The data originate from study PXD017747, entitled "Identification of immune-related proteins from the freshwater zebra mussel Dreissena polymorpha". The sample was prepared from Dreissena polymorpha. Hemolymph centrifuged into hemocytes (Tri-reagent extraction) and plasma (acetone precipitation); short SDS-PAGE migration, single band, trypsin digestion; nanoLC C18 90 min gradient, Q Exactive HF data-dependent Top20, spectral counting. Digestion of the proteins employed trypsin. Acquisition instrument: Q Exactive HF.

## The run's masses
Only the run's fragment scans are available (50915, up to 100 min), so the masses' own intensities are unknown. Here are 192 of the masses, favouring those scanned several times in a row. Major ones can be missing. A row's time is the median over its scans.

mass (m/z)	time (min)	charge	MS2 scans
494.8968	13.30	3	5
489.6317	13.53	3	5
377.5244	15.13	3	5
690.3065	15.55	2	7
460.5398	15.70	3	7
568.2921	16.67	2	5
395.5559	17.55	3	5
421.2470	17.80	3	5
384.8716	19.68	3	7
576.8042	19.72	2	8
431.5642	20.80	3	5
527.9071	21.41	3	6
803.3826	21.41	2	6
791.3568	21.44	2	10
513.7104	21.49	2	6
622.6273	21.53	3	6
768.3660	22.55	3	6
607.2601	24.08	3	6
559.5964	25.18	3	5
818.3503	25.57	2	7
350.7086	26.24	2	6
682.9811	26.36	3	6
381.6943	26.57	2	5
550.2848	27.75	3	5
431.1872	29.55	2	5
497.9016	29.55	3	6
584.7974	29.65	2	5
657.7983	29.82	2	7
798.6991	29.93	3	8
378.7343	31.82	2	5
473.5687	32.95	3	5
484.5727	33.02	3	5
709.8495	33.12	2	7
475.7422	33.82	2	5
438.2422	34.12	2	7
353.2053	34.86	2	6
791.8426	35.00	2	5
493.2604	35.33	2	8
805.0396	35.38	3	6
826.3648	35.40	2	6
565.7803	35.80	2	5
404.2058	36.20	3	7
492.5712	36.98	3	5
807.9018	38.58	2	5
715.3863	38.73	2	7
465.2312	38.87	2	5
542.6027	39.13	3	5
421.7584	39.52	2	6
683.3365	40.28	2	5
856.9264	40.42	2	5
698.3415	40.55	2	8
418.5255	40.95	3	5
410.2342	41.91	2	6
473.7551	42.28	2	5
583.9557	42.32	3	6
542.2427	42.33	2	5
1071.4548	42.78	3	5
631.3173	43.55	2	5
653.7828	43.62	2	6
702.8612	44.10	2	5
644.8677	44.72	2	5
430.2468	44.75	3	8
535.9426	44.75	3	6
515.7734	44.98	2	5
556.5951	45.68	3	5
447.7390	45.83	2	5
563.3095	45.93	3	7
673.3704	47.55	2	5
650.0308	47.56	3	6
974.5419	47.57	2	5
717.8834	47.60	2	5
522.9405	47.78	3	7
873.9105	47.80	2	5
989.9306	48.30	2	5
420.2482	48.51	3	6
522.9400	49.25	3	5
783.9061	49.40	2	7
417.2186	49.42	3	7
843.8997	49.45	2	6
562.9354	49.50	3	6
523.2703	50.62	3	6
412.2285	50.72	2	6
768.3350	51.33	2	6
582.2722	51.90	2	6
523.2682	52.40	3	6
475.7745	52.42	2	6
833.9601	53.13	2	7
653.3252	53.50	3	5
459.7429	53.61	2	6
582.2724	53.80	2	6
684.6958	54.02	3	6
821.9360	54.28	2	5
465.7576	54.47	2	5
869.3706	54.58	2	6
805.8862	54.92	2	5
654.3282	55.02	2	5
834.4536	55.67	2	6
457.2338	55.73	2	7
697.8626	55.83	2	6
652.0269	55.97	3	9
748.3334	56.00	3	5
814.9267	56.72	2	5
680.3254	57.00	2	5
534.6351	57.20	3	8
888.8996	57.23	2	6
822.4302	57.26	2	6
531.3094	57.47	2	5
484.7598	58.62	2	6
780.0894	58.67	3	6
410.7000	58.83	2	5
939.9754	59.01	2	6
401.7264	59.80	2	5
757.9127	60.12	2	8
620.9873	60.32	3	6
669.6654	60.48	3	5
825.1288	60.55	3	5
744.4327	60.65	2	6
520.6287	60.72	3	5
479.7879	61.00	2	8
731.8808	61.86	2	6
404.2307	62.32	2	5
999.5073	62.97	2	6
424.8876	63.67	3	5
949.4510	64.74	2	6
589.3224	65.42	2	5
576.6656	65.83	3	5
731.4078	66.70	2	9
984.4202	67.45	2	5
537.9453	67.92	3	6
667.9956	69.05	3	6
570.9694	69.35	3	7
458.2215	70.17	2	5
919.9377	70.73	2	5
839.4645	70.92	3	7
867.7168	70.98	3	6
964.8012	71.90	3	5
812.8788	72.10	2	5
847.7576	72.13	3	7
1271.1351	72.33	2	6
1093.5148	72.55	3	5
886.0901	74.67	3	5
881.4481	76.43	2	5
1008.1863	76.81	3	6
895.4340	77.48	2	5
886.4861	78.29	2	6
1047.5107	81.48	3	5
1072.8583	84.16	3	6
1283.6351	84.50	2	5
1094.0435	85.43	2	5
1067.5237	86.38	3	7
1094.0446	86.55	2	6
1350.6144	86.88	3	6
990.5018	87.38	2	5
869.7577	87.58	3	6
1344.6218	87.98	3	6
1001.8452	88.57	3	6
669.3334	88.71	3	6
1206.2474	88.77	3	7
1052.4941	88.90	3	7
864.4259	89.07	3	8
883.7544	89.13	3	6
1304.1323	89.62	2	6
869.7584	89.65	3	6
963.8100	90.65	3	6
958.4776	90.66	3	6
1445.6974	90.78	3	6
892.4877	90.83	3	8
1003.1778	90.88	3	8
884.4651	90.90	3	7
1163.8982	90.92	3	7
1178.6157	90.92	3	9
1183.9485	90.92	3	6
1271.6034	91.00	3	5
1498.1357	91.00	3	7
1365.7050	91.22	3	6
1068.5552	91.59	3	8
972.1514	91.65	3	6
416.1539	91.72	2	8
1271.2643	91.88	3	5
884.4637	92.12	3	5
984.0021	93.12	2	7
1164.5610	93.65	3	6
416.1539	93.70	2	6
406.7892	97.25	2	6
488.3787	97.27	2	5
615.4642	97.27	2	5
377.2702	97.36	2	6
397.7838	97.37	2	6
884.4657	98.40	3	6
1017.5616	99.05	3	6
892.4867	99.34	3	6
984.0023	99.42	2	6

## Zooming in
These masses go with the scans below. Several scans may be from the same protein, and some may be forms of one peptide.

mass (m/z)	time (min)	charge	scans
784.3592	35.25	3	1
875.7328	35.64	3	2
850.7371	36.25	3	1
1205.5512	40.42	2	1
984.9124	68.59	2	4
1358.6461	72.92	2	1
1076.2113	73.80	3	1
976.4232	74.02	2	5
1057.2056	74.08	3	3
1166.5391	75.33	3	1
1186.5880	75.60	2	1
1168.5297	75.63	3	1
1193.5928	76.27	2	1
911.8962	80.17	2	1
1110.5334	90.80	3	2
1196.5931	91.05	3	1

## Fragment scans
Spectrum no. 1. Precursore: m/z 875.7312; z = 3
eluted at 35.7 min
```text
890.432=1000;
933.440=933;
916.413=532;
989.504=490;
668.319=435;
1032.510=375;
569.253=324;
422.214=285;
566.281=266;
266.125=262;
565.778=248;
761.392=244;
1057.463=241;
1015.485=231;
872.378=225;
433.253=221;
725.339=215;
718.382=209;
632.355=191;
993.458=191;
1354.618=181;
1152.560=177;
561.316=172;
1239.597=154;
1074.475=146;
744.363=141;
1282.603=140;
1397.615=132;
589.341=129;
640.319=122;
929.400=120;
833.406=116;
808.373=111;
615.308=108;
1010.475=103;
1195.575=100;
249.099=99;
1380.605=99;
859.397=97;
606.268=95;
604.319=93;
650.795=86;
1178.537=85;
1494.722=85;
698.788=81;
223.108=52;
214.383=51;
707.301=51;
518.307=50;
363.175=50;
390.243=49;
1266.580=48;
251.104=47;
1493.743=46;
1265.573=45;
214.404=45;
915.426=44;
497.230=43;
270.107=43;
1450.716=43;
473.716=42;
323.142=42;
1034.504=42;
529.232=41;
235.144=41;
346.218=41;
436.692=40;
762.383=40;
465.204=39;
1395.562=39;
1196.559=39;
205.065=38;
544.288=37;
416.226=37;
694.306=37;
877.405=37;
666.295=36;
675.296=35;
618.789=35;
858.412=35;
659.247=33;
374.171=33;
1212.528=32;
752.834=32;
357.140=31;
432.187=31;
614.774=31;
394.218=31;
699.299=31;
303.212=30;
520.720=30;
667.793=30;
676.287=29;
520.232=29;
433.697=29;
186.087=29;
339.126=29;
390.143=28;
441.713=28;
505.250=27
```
Proposed sequence: none found

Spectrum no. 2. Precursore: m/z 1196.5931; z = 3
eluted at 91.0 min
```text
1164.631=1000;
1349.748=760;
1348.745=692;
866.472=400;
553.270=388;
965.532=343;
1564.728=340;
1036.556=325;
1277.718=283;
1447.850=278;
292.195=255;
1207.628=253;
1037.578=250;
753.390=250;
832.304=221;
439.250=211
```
Proposed sequence: EKMTQIM[Oxidation]FETFNC[Carbamidomethyl]PAMYVAIQAVLSLYASGR picked at isotope +2
Confidence: 0.35
Lower-ranked matches: EKM[Oxidation]TQIMFETFNC[Carbamidomethyl]PAMYVAIQAVLSLYASGR picked at isotope +2 [0.25]; EKMTQIMFETFNC[Carbamidomethyl]PAM[Oxidation]YVAIQAVLSLYASGR picked at isotope +2 [0.25]
Ion assignments for the leading candidate: {"553.270": "y5+", "753.390": "y7+", "866.472": "y8+", "965.532": "y9+", "1164.631": "y11+", "1277.718": "y12+", "1348.745": "y13+", "1447.850": "y14+", "1349.748": "y13+ iso1"}

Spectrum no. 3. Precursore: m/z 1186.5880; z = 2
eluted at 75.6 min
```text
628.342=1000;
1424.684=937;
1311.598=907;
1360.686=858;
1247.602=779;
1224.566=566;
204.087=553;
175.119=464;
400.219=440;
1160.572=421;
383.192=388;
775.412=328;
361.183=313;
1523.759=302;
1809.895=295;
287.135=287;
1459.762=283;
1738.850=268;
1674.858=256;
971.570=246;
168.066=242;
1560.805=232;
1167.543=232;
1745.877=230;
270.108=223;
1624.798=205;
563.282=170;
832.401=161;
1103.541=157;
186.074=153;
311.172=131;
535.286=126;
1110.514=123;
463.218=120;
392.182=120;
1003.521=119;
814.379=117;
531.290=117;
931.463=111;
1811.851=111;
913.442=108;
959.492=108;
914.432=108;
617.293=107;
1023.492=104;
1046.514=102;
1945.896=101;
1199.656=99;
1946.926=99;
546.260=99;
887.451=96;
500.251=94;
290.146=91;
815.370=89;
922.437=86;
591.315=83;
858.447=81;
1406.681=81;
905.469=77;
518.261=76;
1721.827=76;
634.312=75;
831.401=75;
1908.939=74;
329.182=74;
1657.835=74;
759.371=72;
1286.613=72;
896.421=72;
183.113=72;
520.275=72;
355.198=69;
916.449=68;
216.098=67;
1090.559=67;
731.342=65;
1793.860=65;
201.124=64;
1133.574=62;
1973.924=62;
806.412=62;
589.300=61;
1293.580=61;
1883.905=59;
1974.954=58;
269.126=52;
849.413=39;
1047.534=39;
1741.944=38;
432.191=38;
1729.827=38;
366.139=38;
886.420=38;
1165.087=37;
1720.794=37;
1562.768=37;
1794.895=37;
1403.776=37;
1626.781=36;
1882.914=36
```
Proposed sequence: K[Carbamyl]DLYANTVLSGGSTM[Oxidation]FPGIADR
Confidence: 0.85
Lower-ranked matches: n/a
Ion assignments: {"175.119": "y1+", "290.146": "y2+", "361.183": "y3+", "531.290": "y5+", "628.342": "y6+", "775.412": "y7+", "922.437": "y8+", "1023.492": "y9+", "1167.543": "y11+", "1224.566": "y12+", "1311.598": "y13+", "1424.684": "y14+", "1523.759": "y15+", "1624.798": "y16+", "1738.850": "y17+", "1809.895": "y18+", "287.135": "b2+", "400.219": "b3+", "563.282": "b4+", "849.413": "b7+", "858.447": "y8-CH4SO+", "959.492": "y9-CH4SO+", "1103.541": "y11-CH4SO+", "1160.572": "y12-CH4SO+", "1247.602": "y13-CH4SO+", "1293.580": "y13-H2O+", "1360.686": "y14-CH4SO+", "1406.681": "y14-H2O+", "1459.762": "y15-CH4SO+", "1560.805": "y16-CH4SO+", "1721.827": "y17-NH3+", "1745.877": "y18-CH4SO+", "1908.939": "y19-CH4SO+", "269.126": "b2-H2O+", "270.108": "b2-NH3+", "383.192": "b3-NH3+", "546.260": "b4-NH3+", "617.293": "b5-NH3+", "731.342": "b6-NH3+", "831.401": "b7-H2O+", "535.286": "a4+", "183.113": "internal TV-H2O", "201.124": "internal TV", "216.098": "internal NT", "392.182": "internal DLY", "463.218": "internal DLYA"}

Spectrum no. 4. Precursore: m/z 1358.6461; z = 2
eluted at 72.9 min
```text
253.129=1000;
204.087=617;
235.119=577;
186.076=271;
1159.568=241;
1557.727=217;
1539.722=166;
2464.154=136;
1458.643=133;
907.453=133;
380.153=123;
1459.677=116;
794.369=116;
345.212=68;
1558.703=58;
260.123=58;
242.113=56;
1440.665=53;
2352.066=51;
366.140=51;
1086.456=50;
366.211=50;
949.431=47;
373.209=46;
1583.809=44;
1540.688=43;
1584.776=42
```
Proposed sequence: TTGIVMDSGDGVSHTVPIYEGYALPH
Confidence: 0.90
Lower-ranked matches: n/a
Ion assignments: {"253.129": "y2+", "366.211": "y3+", "949.431": "y8+", "1159.568": "y10+", "1583.809": "y14+", "260.123": "b3+", "373.209": "b4+", "1458.643": "b15+", "1557.727": "b16+", "2464.154": "b24+", "235.119": "y2-H2O+", "242.113": "b3-H2O+", "1539.722": "b16-H2O+", "345.212": "a4+"}

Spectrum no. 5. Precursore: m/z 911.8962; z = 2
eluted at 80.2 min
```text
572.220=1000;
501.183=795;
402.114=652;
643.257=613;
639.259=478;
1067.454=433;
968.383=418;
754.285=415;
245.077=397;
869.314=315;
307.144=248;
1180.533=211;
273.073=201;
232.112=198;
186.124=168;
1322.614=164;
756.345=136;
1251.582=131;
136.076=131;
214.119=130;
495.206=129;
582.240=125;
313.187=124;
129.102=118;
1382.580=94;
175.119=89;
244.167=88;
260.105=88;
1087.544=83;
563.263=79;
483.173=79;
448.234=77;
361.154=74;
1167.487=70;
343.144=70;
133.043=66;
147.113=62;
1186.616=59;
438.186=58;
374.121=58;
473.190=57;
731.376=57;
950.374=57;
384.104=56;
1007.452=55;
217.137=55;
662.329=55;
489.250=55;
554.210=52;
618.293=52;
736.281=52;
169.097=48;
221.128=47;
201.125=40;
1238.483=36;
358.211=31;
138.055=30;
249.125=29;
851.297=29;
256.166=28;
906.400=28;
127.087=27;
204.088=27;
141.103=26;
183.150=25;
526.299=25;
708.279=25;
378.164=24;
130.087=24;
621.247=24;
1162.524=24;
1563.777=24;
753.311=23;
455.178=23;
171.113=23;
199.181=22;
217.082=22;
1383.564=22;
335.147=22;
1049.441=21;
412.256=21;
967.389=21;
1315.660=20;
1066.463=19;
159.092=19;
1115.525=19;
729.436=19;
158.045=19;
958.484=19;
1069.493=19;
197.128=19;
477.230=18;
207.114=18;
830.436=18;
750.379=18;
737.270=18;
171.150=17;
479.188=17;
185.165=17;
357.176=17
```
Proposed sequence: DDGDVAALVVDNGSGMC[Carbamidomethyl]K
Confidence: 0.80
Lower-ranked matches: n/a
Ion assignments: {"147.113": "y1+", "307.144": "y2+", "438.186": "y3+", "495.206": "y4+", "582.240": "y5+", "639.259": "y6+", "753.311": "y7+", "967.389": "y9+", "1066.463": "y10+", "129.102": "y1-H2O+", "130.087": "y1-NH3+", "621.247": "y6-H2O+", "736.281": "y7-NH3+", "851.297": "y8-NH3+", "950.374": "y9-NH3+", "1049.441": "y10-NH3+", "1162.524": "y11-NH3+", "133.043": "imm. C(cam)"}

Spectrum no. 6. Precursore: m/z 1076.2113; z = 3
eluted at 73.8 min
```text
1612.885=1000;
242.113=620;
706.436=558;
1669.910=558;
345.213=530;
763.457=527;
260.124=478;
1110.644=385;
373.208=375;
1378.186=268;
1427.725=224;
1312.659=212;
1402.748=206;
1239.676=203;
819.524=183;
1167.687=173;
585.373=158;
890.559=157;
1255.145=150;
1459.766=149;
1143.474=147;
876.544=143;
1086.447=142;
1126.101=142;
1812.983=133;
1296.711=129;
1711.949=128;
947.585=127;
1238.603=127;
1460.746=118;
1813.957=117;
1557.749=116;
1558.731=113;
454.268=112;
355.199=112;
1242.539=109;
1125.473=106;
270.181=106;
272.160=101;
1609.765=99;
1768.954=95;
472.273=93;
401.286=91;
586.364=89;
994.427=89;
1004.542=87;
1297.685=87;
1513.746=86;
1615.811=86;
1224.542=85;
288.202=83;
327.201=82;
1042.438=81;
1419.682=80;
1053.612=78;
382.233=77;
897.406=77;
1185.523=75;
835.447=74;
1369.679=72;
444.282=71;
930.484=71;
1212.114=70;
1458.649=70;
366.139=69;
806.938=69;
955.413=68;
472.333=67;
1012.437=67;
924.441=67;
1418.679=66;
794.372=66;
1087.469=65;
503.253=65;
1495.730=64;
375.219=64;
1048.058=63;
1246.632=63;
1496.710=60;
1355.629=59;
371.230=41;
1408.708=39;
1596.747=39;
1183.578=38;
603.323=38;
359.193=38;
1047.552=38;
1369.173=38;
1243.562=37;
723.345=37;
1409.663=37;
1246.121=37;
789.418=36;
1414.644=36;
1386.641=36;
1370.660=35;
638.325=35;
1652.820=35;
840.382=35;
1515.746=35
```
Proposed sequence: TTGIVMDSGDGVSH[Carbamidomethyl]TVPIYEGYALPHAILR
Confidence: 0.70
Lower-ranked matches: n/a
Ion assignments: {"288.202": "y2+", "401.286": "y3+", "472.333": "y4+", "706.436": "y6+", "819.524": "y7+", "890.559": "y8+", "1053.612": "y9+", "1110.644": "y10+", "1239.676": "y11+", "1402.748": "y12+", "1612.885": "y14+", "806.938": "y14++", "1711.949": "y15+", "1812.983": "y16+", "1047.552": "y18++", "1255.145": "y23++", "1312.659": "y24++", "1378.186": "y25++", "1427.725": "y26++", "260.124": "b3+", "373.208": "b4+", "472.273": "b5+", "603.323": "b6+", "1414.644": "b14+", "345.213": "y6-NH3++", "1246.121": "y23-H2O++", "1246.632": "y23-NH3++", "1369.679": "y25-NH3++", "242.113": "b3-H2O+", "355.199": "b4-H2O+", "454.268": "b5-H2O+", "1596.747": "b16-H2O+", "1369.173": "b26-H2O++", "444.282": "a5+", "270.181": "internal GIV", "272.160": "internal TGI", "371.230": "internal TGIV", "503.253": "internal PIYE", "1048.058": "y18++ iso1"}

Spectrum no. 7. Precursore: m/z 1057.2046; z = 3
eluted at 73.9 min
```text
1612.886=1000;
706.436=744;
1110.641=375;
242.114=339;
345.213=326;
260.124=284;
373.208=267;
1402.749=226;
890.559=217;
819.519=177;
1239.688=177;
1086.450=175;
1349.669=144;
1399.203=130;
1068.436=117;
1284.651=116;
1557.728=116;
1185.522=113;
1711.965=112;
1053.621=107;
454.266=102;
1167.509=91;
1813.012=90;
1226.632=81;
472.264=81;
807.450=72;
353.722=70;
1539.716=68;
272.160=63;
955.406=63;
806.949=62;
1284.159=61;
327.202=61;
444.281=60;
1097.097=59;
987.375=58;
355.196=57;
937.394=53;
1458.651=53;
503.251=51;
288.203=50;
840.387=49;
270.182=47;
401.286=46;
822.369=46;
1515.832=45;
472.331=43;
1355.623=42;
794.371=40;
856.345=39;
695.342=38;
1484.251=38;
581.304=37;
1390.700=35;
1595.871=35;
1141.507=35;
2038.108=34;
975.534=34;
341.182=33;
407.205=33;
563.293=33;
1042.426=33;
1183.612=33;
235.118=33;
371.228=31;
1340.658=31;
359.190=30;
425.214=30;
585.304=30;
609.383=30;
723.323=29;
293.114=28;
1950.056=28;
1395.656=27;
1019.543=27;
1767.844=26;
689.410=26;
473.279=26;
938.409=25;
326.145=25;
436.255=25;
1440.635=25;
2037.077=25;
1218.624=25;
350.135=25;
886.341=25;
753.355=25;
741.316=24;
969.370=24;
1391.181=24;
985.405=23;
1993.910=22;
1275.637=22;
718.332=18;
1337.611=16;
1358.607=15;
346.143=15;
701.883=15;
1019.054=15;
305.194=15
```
Compared with scan 4, this peptide measures about 453.31 Da heavier. Shared peaks include that scan's b3+, b4+, b15+ and b16+. Shifted by that mass: scan 4's y2+ to 706.436 (y6+ here), y3+ to 819.519 (y7+ here), y8+ to 1402.749 (y12+ here), y10+ to 1612.886 (y14+ here).
Proposed sequence: TTGIVMDSGDGVSHTVPIYEGYALPHAILR
Confidence: 0.99
Lower-ranked matches: n/a
Ion assignments: {"288.203": "y2+", "401.286": "y3+", "472.331": "y4+", "609.383": "y5+", "305.194": "y5++", "706.436": "y6+", "353.722": "y6++", "819.519": "y7+", "890.559": "y8+", "1053.621": "y9+", "1110.641": "y10+", "1239.688": "y11+", "1402.749": "y12+", "701.883": "y12++", "1515.832": "y13+", "1612.886": "y14+", "806.949": "y14++", "1711.965": "y15+", "1813.012": "y16+", "1950.056": "y17+", "975.534": "y17++", "2037.077": "y18+", "1019.054": "y18++", "1097.097": "y20++", "1226.632": "y23++", "1284.159": "y24++", "1399.203": "y26++", "1484.251": "y28++", "260.124": "b3+", "373.208": "b4+", "1458.651": "b15+", "1557.728": "b16+", "1767.844": "b18+", "689.410": "y6-NH3+", "345.213": "y6-NH3++", "1595.871": "y14-NH3+", "1275.637": "y24-NH3++", "1390.700": "y26-NH3++", "242.114": "b3-H2O+", "355.196": "b4-H2O+", "454.266": "b5-H2O+", "585.304": "b6-H2O+", "1440.635": "b15-H2O+", "1539.716": "b16-H2O+", "1340.658": "b26-H2O++", "235.118": "internal PH", "270.182": "internal GIV", "272.160": "internal TGI", "293.114": "internal YE", "326.145": "internal SHT", "346.143": "internal VMD", "350.135": "internal YEG", "371.228": "internal TGIV", "425.214": "internal VSHT", "473.279": "internal VPIY", "503.251": "internal PIYE", "807.450": "y14++ iso1", "1284.651": "y24++ iso1"}

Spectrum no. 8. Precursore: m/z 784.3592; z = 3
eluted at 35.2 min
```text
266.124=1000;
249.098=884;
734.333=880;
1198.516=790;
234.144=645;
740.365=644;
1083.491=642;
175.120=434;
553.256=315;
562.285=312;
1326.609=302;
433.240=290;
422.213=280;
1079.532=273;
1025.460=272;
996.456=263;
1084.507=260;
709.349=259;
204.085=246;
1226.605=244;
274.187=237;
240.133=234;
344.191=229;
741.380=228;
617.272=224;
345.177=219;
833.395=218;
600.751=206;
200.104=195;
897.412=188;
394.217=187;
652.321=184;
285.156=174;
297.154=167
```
Proposed sequence: HQGVMVGMGQKDSYVGDEAQSK
Confidence: 0.90
Lower-ranked matches: n/a
Ion assignments: {"234.144": "y2+", "433.240": "y4+", "562.285": "y5+", "734.333": "y7+", "833.395": "y8+", "996.456": "y9+", "1083.491": "y10+", "1198.516": "y11+", "1326.609": "y12+", "266.124": "b2+", "422.213": "b4+", "553.256": "b5+", "652.321": "b6+", "709.349": "b7+", "897.412": "b9+", "1025.460": "b10+", "344.191": "y3-H2O+", "345.177": "y3-NH3+", "249.098": "b2-NH3+", "394.217": "a4+", "200.104": "internal AQ", "285.156": "internal QGV"}

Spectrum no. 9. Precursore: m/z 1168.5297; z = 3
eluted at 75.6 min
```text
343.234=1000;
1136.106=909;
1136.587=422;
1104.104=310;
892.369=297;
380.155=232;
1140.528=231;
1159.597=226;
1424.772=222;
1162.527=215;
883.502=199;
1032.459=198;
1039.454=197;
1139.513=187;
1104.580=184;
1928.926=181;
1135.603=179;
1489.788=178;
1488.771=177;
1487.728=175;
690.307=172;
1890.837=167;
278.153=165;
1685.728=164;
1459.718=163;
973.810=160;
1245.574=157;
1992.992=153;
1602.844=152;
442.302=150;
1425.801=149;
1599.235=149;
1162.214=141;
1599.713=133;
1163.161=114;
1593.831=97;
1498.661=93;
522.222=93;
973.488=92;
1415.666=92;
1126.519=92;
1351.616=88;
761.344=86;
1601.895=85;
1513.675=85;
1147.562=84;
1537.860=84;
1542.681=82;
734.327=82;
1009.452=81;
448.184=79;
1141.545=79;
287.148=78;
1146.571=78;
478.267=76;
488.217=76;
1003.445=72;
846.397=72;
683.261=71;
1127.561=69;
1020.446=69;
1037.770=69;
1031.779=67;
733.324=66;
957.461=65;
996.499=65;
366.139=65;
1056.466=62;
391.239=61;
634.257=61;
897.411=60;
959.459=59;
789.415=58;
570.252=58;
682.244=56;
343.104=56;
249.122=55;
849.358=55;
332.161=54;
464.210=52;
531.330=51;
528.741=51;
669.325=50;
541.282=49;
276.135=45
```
Proposed sequence: FRC[Carbamidomethyl]PEAMFQPSFLGMESAGIHETTYHSIMK picked at isotope +1
Confidence: 0.85
Lower-ranked matches: FRC[Carbamidomethyl]PEAMFQ[Deamidated]PSFLGMESAGIHETTYHSIMK [0.05]
Ion assignments for the leading candidate: {"278.153": "y2+", "391.239": "y3+", "478.267": "y4+", "1487.728": "y13+", "464.210": "b3+", "690.307": "b5+", "761.344": "b6+", "892.369": "b7+", "1039.454": "b8+", "1351.616": "b11+", "1498.661": "b12+", "287.148": "b2-NH3+", "1162.214": "p-H2O+++", "1162.527": "p-NH3+++"}

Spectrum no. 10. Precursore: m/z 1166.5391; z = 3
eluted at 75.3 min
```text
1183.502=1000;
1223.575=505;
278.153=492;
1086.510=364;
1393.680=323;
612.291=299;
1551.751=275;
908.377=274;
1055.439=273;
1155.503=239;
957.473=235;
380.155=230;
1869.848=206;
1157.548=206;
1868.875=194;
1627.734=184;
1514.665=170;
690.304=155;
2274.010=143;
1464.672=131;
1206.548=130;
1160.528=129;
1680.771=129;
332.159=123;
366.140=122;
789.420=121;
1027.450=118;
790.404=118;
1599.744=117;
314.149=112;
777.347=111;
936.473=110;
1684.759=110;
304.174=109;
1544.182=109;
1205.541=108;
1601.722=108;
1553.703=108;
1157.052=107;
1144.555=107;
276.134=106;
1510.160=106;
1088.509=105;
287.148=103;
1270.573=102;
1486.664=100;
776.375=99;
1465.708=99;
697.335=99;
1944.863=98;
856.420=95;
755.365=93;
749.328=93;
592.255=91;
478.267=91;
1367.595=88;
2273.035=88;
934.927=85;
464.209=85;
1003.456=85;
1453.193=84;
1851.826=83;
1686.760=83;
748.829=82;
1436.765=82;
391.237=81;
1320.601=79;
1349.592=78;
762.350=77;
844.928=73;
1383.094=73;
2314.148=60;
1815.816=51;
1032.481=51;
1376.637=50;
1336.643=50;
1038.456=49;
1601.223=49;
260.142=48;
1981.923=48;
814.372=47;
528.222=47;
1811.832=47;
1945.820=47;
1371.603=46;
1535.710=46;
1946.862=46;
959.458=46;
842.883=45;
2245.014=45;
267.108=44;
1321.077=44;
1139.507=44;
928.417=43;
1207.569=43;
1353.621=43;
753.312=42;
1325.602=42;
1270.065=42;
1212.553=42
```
Proposed sequence: FRC[Carbamidomethyl]PESMFQPSFLGMESAGIHETTYNSIMK picked at isotope +2
Confidence: 0.90
Lower-ranked matches: FRC[Carbamidomethyl]PEAM[Oxidation]FQPSFLGMESAGIHETTYNSIMK picked at isotope +2 [0.10]
Ion assignments for the leading candidate: {"278.153": "y2+", "391.237": "y3+", "478.267": "y4+", "755.365": "y6+", "856.420": "y7+", "957.473": "y8+", "1086.510": "y9+", "1223.575": "y10+", "612.291": "y10++", "1336.643": "y11+", "1393.680": "y12+", "697.335": "y12++", "1551.751": "y14+", "776.375": "y14++", "1680.771": "y15+", "1811.832": "y16+", "1868.875": "y17+", "934.927": "y17++", "1981.923": "y18+", "1157.052": "y21++", "304.174": "b2+", "464.209": "b3+", "690.304": "b5+", "777.347": "b6+", "908.377": "b7+", "1055.439": "b8+", "528.222": "b8++", "1183.502": "b9+", "592.255": "b9++", "1367.595": "b11+", "1514.665": "b12+", "1627.734": "b13+", "814.372": "b13++", "1684.759": "b14+", "842.883": "b14++", "1815.816": "b15+", "1944.863": "b16+", "2273.035": "b20+", "1205.541": "b21++", "1270.065": "b22++", "1320.601": "b23++", "260.142": "y2-H2O+", "1206.548": "y10-NH3+", "1376.637": "y12-NH3+", "1851.826": "y17-NH3+", "1212.553": "y22-NH3++", "287.148": "b2-NH3+", "1349.592": "b11-H2O+", "748.829": "b12-H2O++", "749.328": "b12-NH3++", "1544.182": "b27-H2O++", "1601.223": "b28-NH3++", "1027.450": "a8+", "1155.503": "a9+", "1486.664": "a12+", "1599.744": "a13+", "2245.014": "a20+", "267.108": "internal HE", "276.134": "internal FQ", "314.149": "internal PSF-H2O", "332.159": "internal PSF", "1157.548": "y21++ iso1", "1270.573": "b22++ iso1", "1601.722": "b28-NH3++ iso1"}

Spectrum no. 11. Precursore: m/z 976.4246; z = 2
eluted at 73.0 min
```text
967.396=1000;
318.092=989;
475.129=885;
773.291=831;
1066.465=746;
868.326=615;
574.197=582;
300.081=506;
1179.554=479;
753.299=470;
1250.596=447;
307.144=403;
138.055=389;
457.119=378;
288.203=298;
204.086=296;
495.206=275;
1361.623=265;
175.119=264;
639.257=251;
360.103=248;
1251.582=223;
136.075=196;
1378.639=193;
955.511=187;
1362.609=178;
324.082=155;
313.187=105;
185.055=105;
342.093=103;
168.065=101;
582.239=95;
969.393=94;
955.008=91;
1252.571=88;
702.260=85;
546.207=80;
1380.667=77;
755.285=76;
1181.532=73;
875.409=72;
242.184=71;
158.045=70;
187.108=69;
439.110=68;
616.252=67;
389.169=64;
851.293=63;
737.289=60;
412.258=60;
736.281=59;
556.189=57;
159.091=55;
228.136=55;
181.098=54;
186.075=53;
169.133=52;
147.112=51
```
Proposed sequence: [Acetyl]-DDSDVQALVVDNGSGMC[Carbamidomethyl]K
Confidence: 0.99
Lower-ranked matches: n/a
Ion assignments: {"147.112": "y1+", "307.144": "y2+", "495.206": "y4+", "582.239": "y5+", "639.257": "y6+", "753.299": "y7+", "868.326": "y8+", "967.396": "y9+", "1066.465": "y10+", "1179.554": "y11+", "1250.596": "y12+", "1378.639": "y13+", "158.045": "b1+", "360.103": "b3+", "475.129": "b4+", "574.197": "b5+", "702.260": "b6+", "773.291": "b7+", "736.281": "y7-NH3+", "851.293": "y8-NH3+", "1361.623": "y13-NH3+", "342.093": "b3-H2O+", "457.119": "b4-H2O+", "556.189": "b5-H2O+", "755.285": "b7-H2O+", "1181.532": "b11-H2O+", "546.207": "a5+", "228.136": "internal VQ", "300.081": "internal DSD-H2O", "313.187": "internal QAL", "318.092": "internal DSD", "412.258": "internal VQAL"}

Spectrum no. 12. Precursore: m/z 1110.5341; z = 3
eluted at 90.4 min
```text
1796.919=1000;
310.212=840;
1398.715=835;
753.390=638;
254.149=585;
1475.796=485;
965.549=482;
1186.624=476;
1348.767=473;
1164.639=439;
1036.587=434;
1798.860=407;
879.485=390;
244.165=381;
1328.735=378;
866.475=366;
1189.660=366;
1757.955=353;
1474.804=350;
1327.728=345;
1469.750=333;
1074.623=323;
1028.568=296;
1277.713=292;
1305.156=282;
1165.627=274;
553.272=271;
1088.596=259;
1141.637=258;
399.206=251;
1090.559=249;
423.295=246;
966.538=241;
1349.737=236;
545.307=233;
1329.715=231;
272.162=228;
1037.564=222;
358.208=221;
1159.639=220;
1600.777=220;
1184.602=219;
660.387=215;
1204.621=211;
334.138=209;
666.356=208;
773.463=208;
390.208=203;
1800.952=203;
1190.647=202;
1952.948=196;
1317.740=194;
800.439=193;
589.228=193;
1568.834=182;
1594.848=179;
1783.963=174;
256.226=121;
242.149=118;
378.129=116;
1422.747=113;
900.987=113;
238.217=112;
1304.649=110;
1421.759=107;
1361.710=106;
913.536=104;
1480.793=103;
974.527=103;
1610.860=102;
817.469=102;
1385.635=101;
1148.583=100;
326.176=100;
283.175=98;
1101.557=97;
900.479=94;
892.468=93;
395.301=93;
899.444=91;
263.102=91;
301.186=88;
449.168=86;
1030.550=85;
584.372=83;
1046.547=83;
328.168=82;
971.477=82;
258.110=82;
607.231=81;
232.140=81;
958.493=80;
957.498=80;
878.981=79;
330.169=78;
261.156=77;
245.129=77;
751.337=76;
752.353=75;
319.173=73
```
Proposed sequence: MTQIMFETFNC[Carbamidomethyl]PAM[Oxidation]YVAIQAVLSLYASGR picked at isotope +1
Confidence: 0.60
Lower-ranked matches: MTQIM[Oxidation]FETFNC[Carbamidomethyl]PAMYVAIQAVLSLYASGR picked at isotope +1 [0.30]; MTQIMFETFN[Deamidated]C[Carbamidomethyl]PAM[Oxidation]YVAIQAVLSLYASGR [0.05]
Ion assignments for the leading candidate: {"232.140": "y2+", "319.173": "y3+", "390.208": "y4+", "553.272": "y5+", "666.356": "y6+", "753.390": "y7+", "866.475": "y8+", "965.549": "y9+", "1036.587": "y10+", "1164.639": "y11+", "1277.713": "y12+", "1348.767": "y13+", "1610.860": "y15+", "1757.955": "y16+", "752.353": "b6+"}

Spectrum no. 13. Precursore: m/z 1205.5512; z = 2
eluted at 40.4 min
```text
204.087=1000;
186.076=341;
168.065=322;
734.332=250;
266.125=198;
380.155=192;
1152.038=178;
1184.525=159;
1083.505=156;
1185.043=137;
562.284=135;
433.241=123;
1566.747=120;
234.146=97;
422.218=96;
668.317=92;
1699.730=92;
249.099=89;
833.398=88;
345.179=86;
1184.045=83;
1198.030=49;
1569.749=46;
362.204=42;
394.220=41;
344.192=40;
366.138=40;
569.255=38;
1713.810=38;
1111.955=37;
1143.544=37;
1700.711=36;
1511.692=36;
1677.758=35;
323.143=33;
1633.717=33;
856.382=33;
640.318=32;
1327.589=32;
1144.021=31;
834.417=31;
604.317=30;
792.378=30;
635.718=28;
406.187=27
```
Proposed sequence: HQGVMVGMGLKDC[Carbamidomethyl]YVGDEAQSK picked at isotope +1
Confidence: 0.90
Lower-ranked matches: n/a
Ion assignments: {"234.146": "y2+", "362.204": "y3+", "433.241": "y4+", "562.284": "y5+", "734.332": "y7+", "833.398": "y8+", "266.125": "b2+", "323.143": "b3+", "422.218": "b4+", "344.192": "y3-H2O+", "345.179": "y3-NH3+", "249.099": "b2-NH3+", "394.220": "a4+"}

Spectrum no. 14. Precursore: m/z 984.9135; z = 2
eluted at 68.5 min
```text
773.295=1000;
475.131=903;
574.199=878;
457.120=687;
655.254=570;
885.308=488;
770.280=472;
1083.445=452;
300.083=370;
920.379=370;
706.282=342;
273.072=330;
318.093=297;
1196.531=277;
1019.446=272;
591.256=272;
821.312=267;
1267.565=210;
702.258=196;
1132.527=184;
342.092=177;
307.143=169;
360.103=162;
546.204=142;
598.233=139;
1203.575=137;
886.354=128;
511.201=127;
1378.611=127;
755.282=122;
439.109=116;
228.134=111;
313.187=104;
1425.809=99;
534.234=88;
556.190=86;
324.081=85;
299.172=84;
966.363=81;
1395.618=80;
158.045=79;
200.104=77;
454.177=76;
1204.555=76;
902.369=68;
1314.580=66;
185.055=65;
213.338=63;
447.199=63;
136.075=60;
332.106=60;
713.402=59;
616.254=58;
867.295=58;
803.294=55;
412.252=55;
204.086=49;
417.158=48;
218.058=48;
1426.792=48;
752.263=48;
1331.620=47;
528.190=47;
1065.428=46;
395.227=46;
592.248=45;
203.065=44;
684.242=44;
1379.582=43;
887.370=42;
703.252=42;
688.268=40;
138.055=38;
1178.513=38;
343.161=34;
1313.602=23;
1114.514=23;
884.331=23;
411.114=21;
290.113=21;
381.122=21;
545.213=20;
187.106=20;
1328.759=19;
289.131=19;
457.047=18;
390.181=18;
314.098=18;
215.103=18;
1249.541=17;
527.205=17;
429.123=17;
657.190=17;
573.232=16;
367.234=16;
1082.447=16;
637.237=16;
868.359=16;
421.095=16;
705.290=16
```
Proposed sequence: unidentified

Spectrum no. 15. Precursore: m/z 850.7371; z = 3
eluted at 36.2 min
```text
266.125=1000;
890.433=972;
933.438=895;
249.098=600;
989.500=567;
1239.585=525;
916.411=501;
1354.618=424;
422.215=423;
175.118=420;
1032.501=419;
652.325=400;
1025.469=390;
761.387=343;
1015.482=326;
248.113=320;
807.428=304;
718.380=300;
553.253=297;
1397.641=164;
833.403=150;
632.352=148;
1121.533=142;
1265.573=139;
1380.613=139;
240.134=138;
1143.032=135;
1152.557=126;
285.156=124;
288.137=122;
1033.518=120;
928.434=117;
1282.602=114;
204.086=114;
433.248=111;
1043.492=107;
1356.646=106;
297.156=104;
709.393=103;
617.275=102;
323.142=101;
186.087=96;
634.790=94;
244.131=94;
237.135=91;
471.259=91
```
Against scan 8, the neutral mass is about 199.13 Da heavier. The peaks in common include that scan's b2+, b4+, b5+, b6+ and b10+.
Proposed sequence: HQGVMVGMGQK[Carbamyl]DSYVGDEAQSKR
Confidence: 0.75
Lower-ranked matches: HQGVMVGMGQKDSYVGDEAQSK[Carbamyl]R [0.10]
Ion assignments for the leading candidate: {"175.118": "y1+", "718.380": "y6+", "833.403": "y7+", "890.433": "y8+", "989.500": "y9+", "1152.557": "y10+", "1239.585": "y11+", "1354.618": "y12+", "1143.032": "y21++", "266.125": "b2+", "323.142": "b3+", "422.215": "b4+", "553.253": "b5+", "652.325": "b6+", "1025.469": "b10+", "248.113": "b2-H2O+", "249.098": "b2-NH3+", "1380.613": "b13-H2O+", "186.087": "internal QG", "285.156": "internal QGV", "288.137": "internal GVM"}

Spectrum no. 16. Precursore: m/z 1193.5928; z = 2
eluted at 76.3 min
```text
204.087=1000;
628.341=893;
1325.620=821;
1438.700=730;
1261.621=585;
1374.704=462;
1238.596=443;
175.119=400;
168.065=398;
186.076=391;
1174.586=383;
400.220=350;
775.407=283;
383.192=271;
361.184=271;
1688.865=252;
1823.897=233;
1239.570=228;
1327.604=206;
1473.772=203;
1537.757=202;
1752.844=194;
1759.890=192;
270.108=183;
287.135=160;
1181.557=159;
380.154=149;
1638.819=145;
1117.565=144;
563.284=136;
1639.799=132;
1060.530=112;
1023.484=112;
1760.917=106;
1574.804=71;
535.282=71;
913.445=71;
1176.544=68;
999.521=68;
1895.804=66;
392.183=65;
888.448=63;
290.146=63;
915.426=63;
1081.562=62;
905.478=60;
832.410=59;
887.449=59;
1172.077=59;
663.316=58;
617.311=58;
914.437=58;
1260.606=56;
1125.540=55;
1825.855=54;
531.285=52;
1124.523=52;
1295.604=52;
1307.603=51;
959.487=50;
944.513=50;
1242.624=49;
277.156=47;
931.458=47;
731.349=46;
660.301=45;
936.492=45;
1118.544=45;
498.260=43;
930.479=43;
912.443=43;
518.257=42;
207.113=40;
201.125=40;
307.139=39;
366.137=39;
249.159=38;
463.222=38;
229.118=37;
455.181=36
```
Proposed sequence: K[Carbamyl]DLYANTVLSGGTTM[Oxidation]FPGIADR
Confidence: 0.85
Lower-ranked matches: n/a
Ion assignments: {"175.119": "y1+", "290.146": "y2+", "361.184": "y3+", "531.285": "y5+", "628.341": "y6+", "775.407": "y7+", "1023.484": "y9+", "1124.523": "y10+", "1181.557": "y11+", "1238.596": "y12+", "1325.620": "y13+", "663.316": "y13++", "1438.700": "y14+", "1537.757": "y15+", "1638.819": "y16+", "1752.844": "y17+", "1823.897": "y18+", "912.443": "y18++", "287.135": "b2+", "400.220": "b3+", "563.284": "b4+", "1117.565": "y11-CH4SO+", "1174.586": "y12-CH4SO+", "1261.621": "y13-CH4SO+", "1307.603": "y13-H2O+", "1374.704": "y14-CH4SO+", "1473.772": "y15-CH4SO+", "1688.865": "y17-CH4SO+", "1759.890": "y18-CH4SO+", "270.108": "b2-NH3+", "383.192": "b3-NH3+", "731.349": "b6-NH3+", "930.479": "b8-H2O+", "931.458": "b8-NH3+", "201.125": "internal TV", "229.118": "internal DL", "249.159": "internal LY-CO", "277.156": "internal LY", "392.183": "internal DLY", "463.222": "internal DLYA"}

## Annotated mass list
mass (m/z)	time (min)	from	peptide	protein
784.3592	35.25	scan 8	HQGVMVGMGQKDSYVGDEAQSK	Actin (A0A9D4QYS5)
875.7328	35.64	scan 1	unknown	-
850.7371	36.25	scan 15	HQGVMVGMGQK[Carbamyl]DSYVGDEAQSKR (site uncertain)	Actin (A0A9D4QYS5)
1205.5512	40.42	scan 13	HQGVMVGMGLKDC[Carbamidomethyl]YVGDEAQSK picked at isotope +1	a variant or close relative of Actin (A0A9D4QYS5)
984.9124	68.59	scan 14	unknown	-
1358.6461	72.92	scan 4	TTGIVMDSGDGVSHTVPIYEGYALPH	Actin (A0A9D4QYS5)
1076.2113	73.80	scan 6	TTGIVMDSGDGVSH[Carbamidomethyl]TVPIYEGYALPHAILR (uncertain)	Actin (A0A9D4QYS5), if the peptide is right
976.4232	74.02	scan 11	[Acetyl]-DDSDVQALVVDNGSGMC[Carbamidomethyl]K	Actin (A0A9D4QYS5)
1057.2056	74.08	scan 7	TTGIVMDSGDGVSHTVPIYEGYALPHAILR	Actin (A0A9D4QYS5)
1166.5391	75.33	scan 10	FRC[Carbamidomethyl]PESMFQPSFLGMESAGIHETTYNSIMK picked at isotope +2	a variant or close relative of Actin (A0A9D4QYS5)
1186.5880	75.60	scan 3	K[Carbamyl]DLYANTVLSGGSTM[Oxidation]FPGIADR	a variant or close relative of Actin (A0A9D4QYS5)
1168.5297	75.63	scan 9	FRC[Carbamidomethyl]PEAMFQPSFLGMESAGIHETTYHSIMK picked at isotope +1	a variant or close relative of Actin (A0A9D4QYS5)
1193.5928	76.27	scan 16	K[Carbamyl]DLYANTVLSGGTTM[Oxidation]FPGIADR	a variant or close relative of Actin (A0A9D4QYS5)
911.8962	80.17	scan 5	DDGDVAALVVDNGSGMC[Carbamidomethyl]K (uncertain)	a variant or close relative of Actin (A0A9D4QYS5), if the peptide is right
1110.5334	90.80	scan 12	MTQIMFETFNC[Carbamidomethyl]PAM[Oxidation]YVAIQAVLSLYASGR picked at isotope +1 (modification uncertain)	Actin (A0A9D4QYS5)
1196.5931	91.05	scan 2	EKMTQIM[Oxidation]FETFNC[Carbamidomethyl]PAMYVAIQAVLSLYASGR picked at isotope +2 (site uncertain)	Actin (A0A9D4QYS5)

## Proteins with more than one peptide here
- Scans 2, 3, 4, 7, 8, 9, 10, 11, 12, 13, 15 and 16: 12 peptides of Actin (DPMN_090958, A0A9D4QYS5) or of its close relatives. Scans 5 and 6 may belong here too.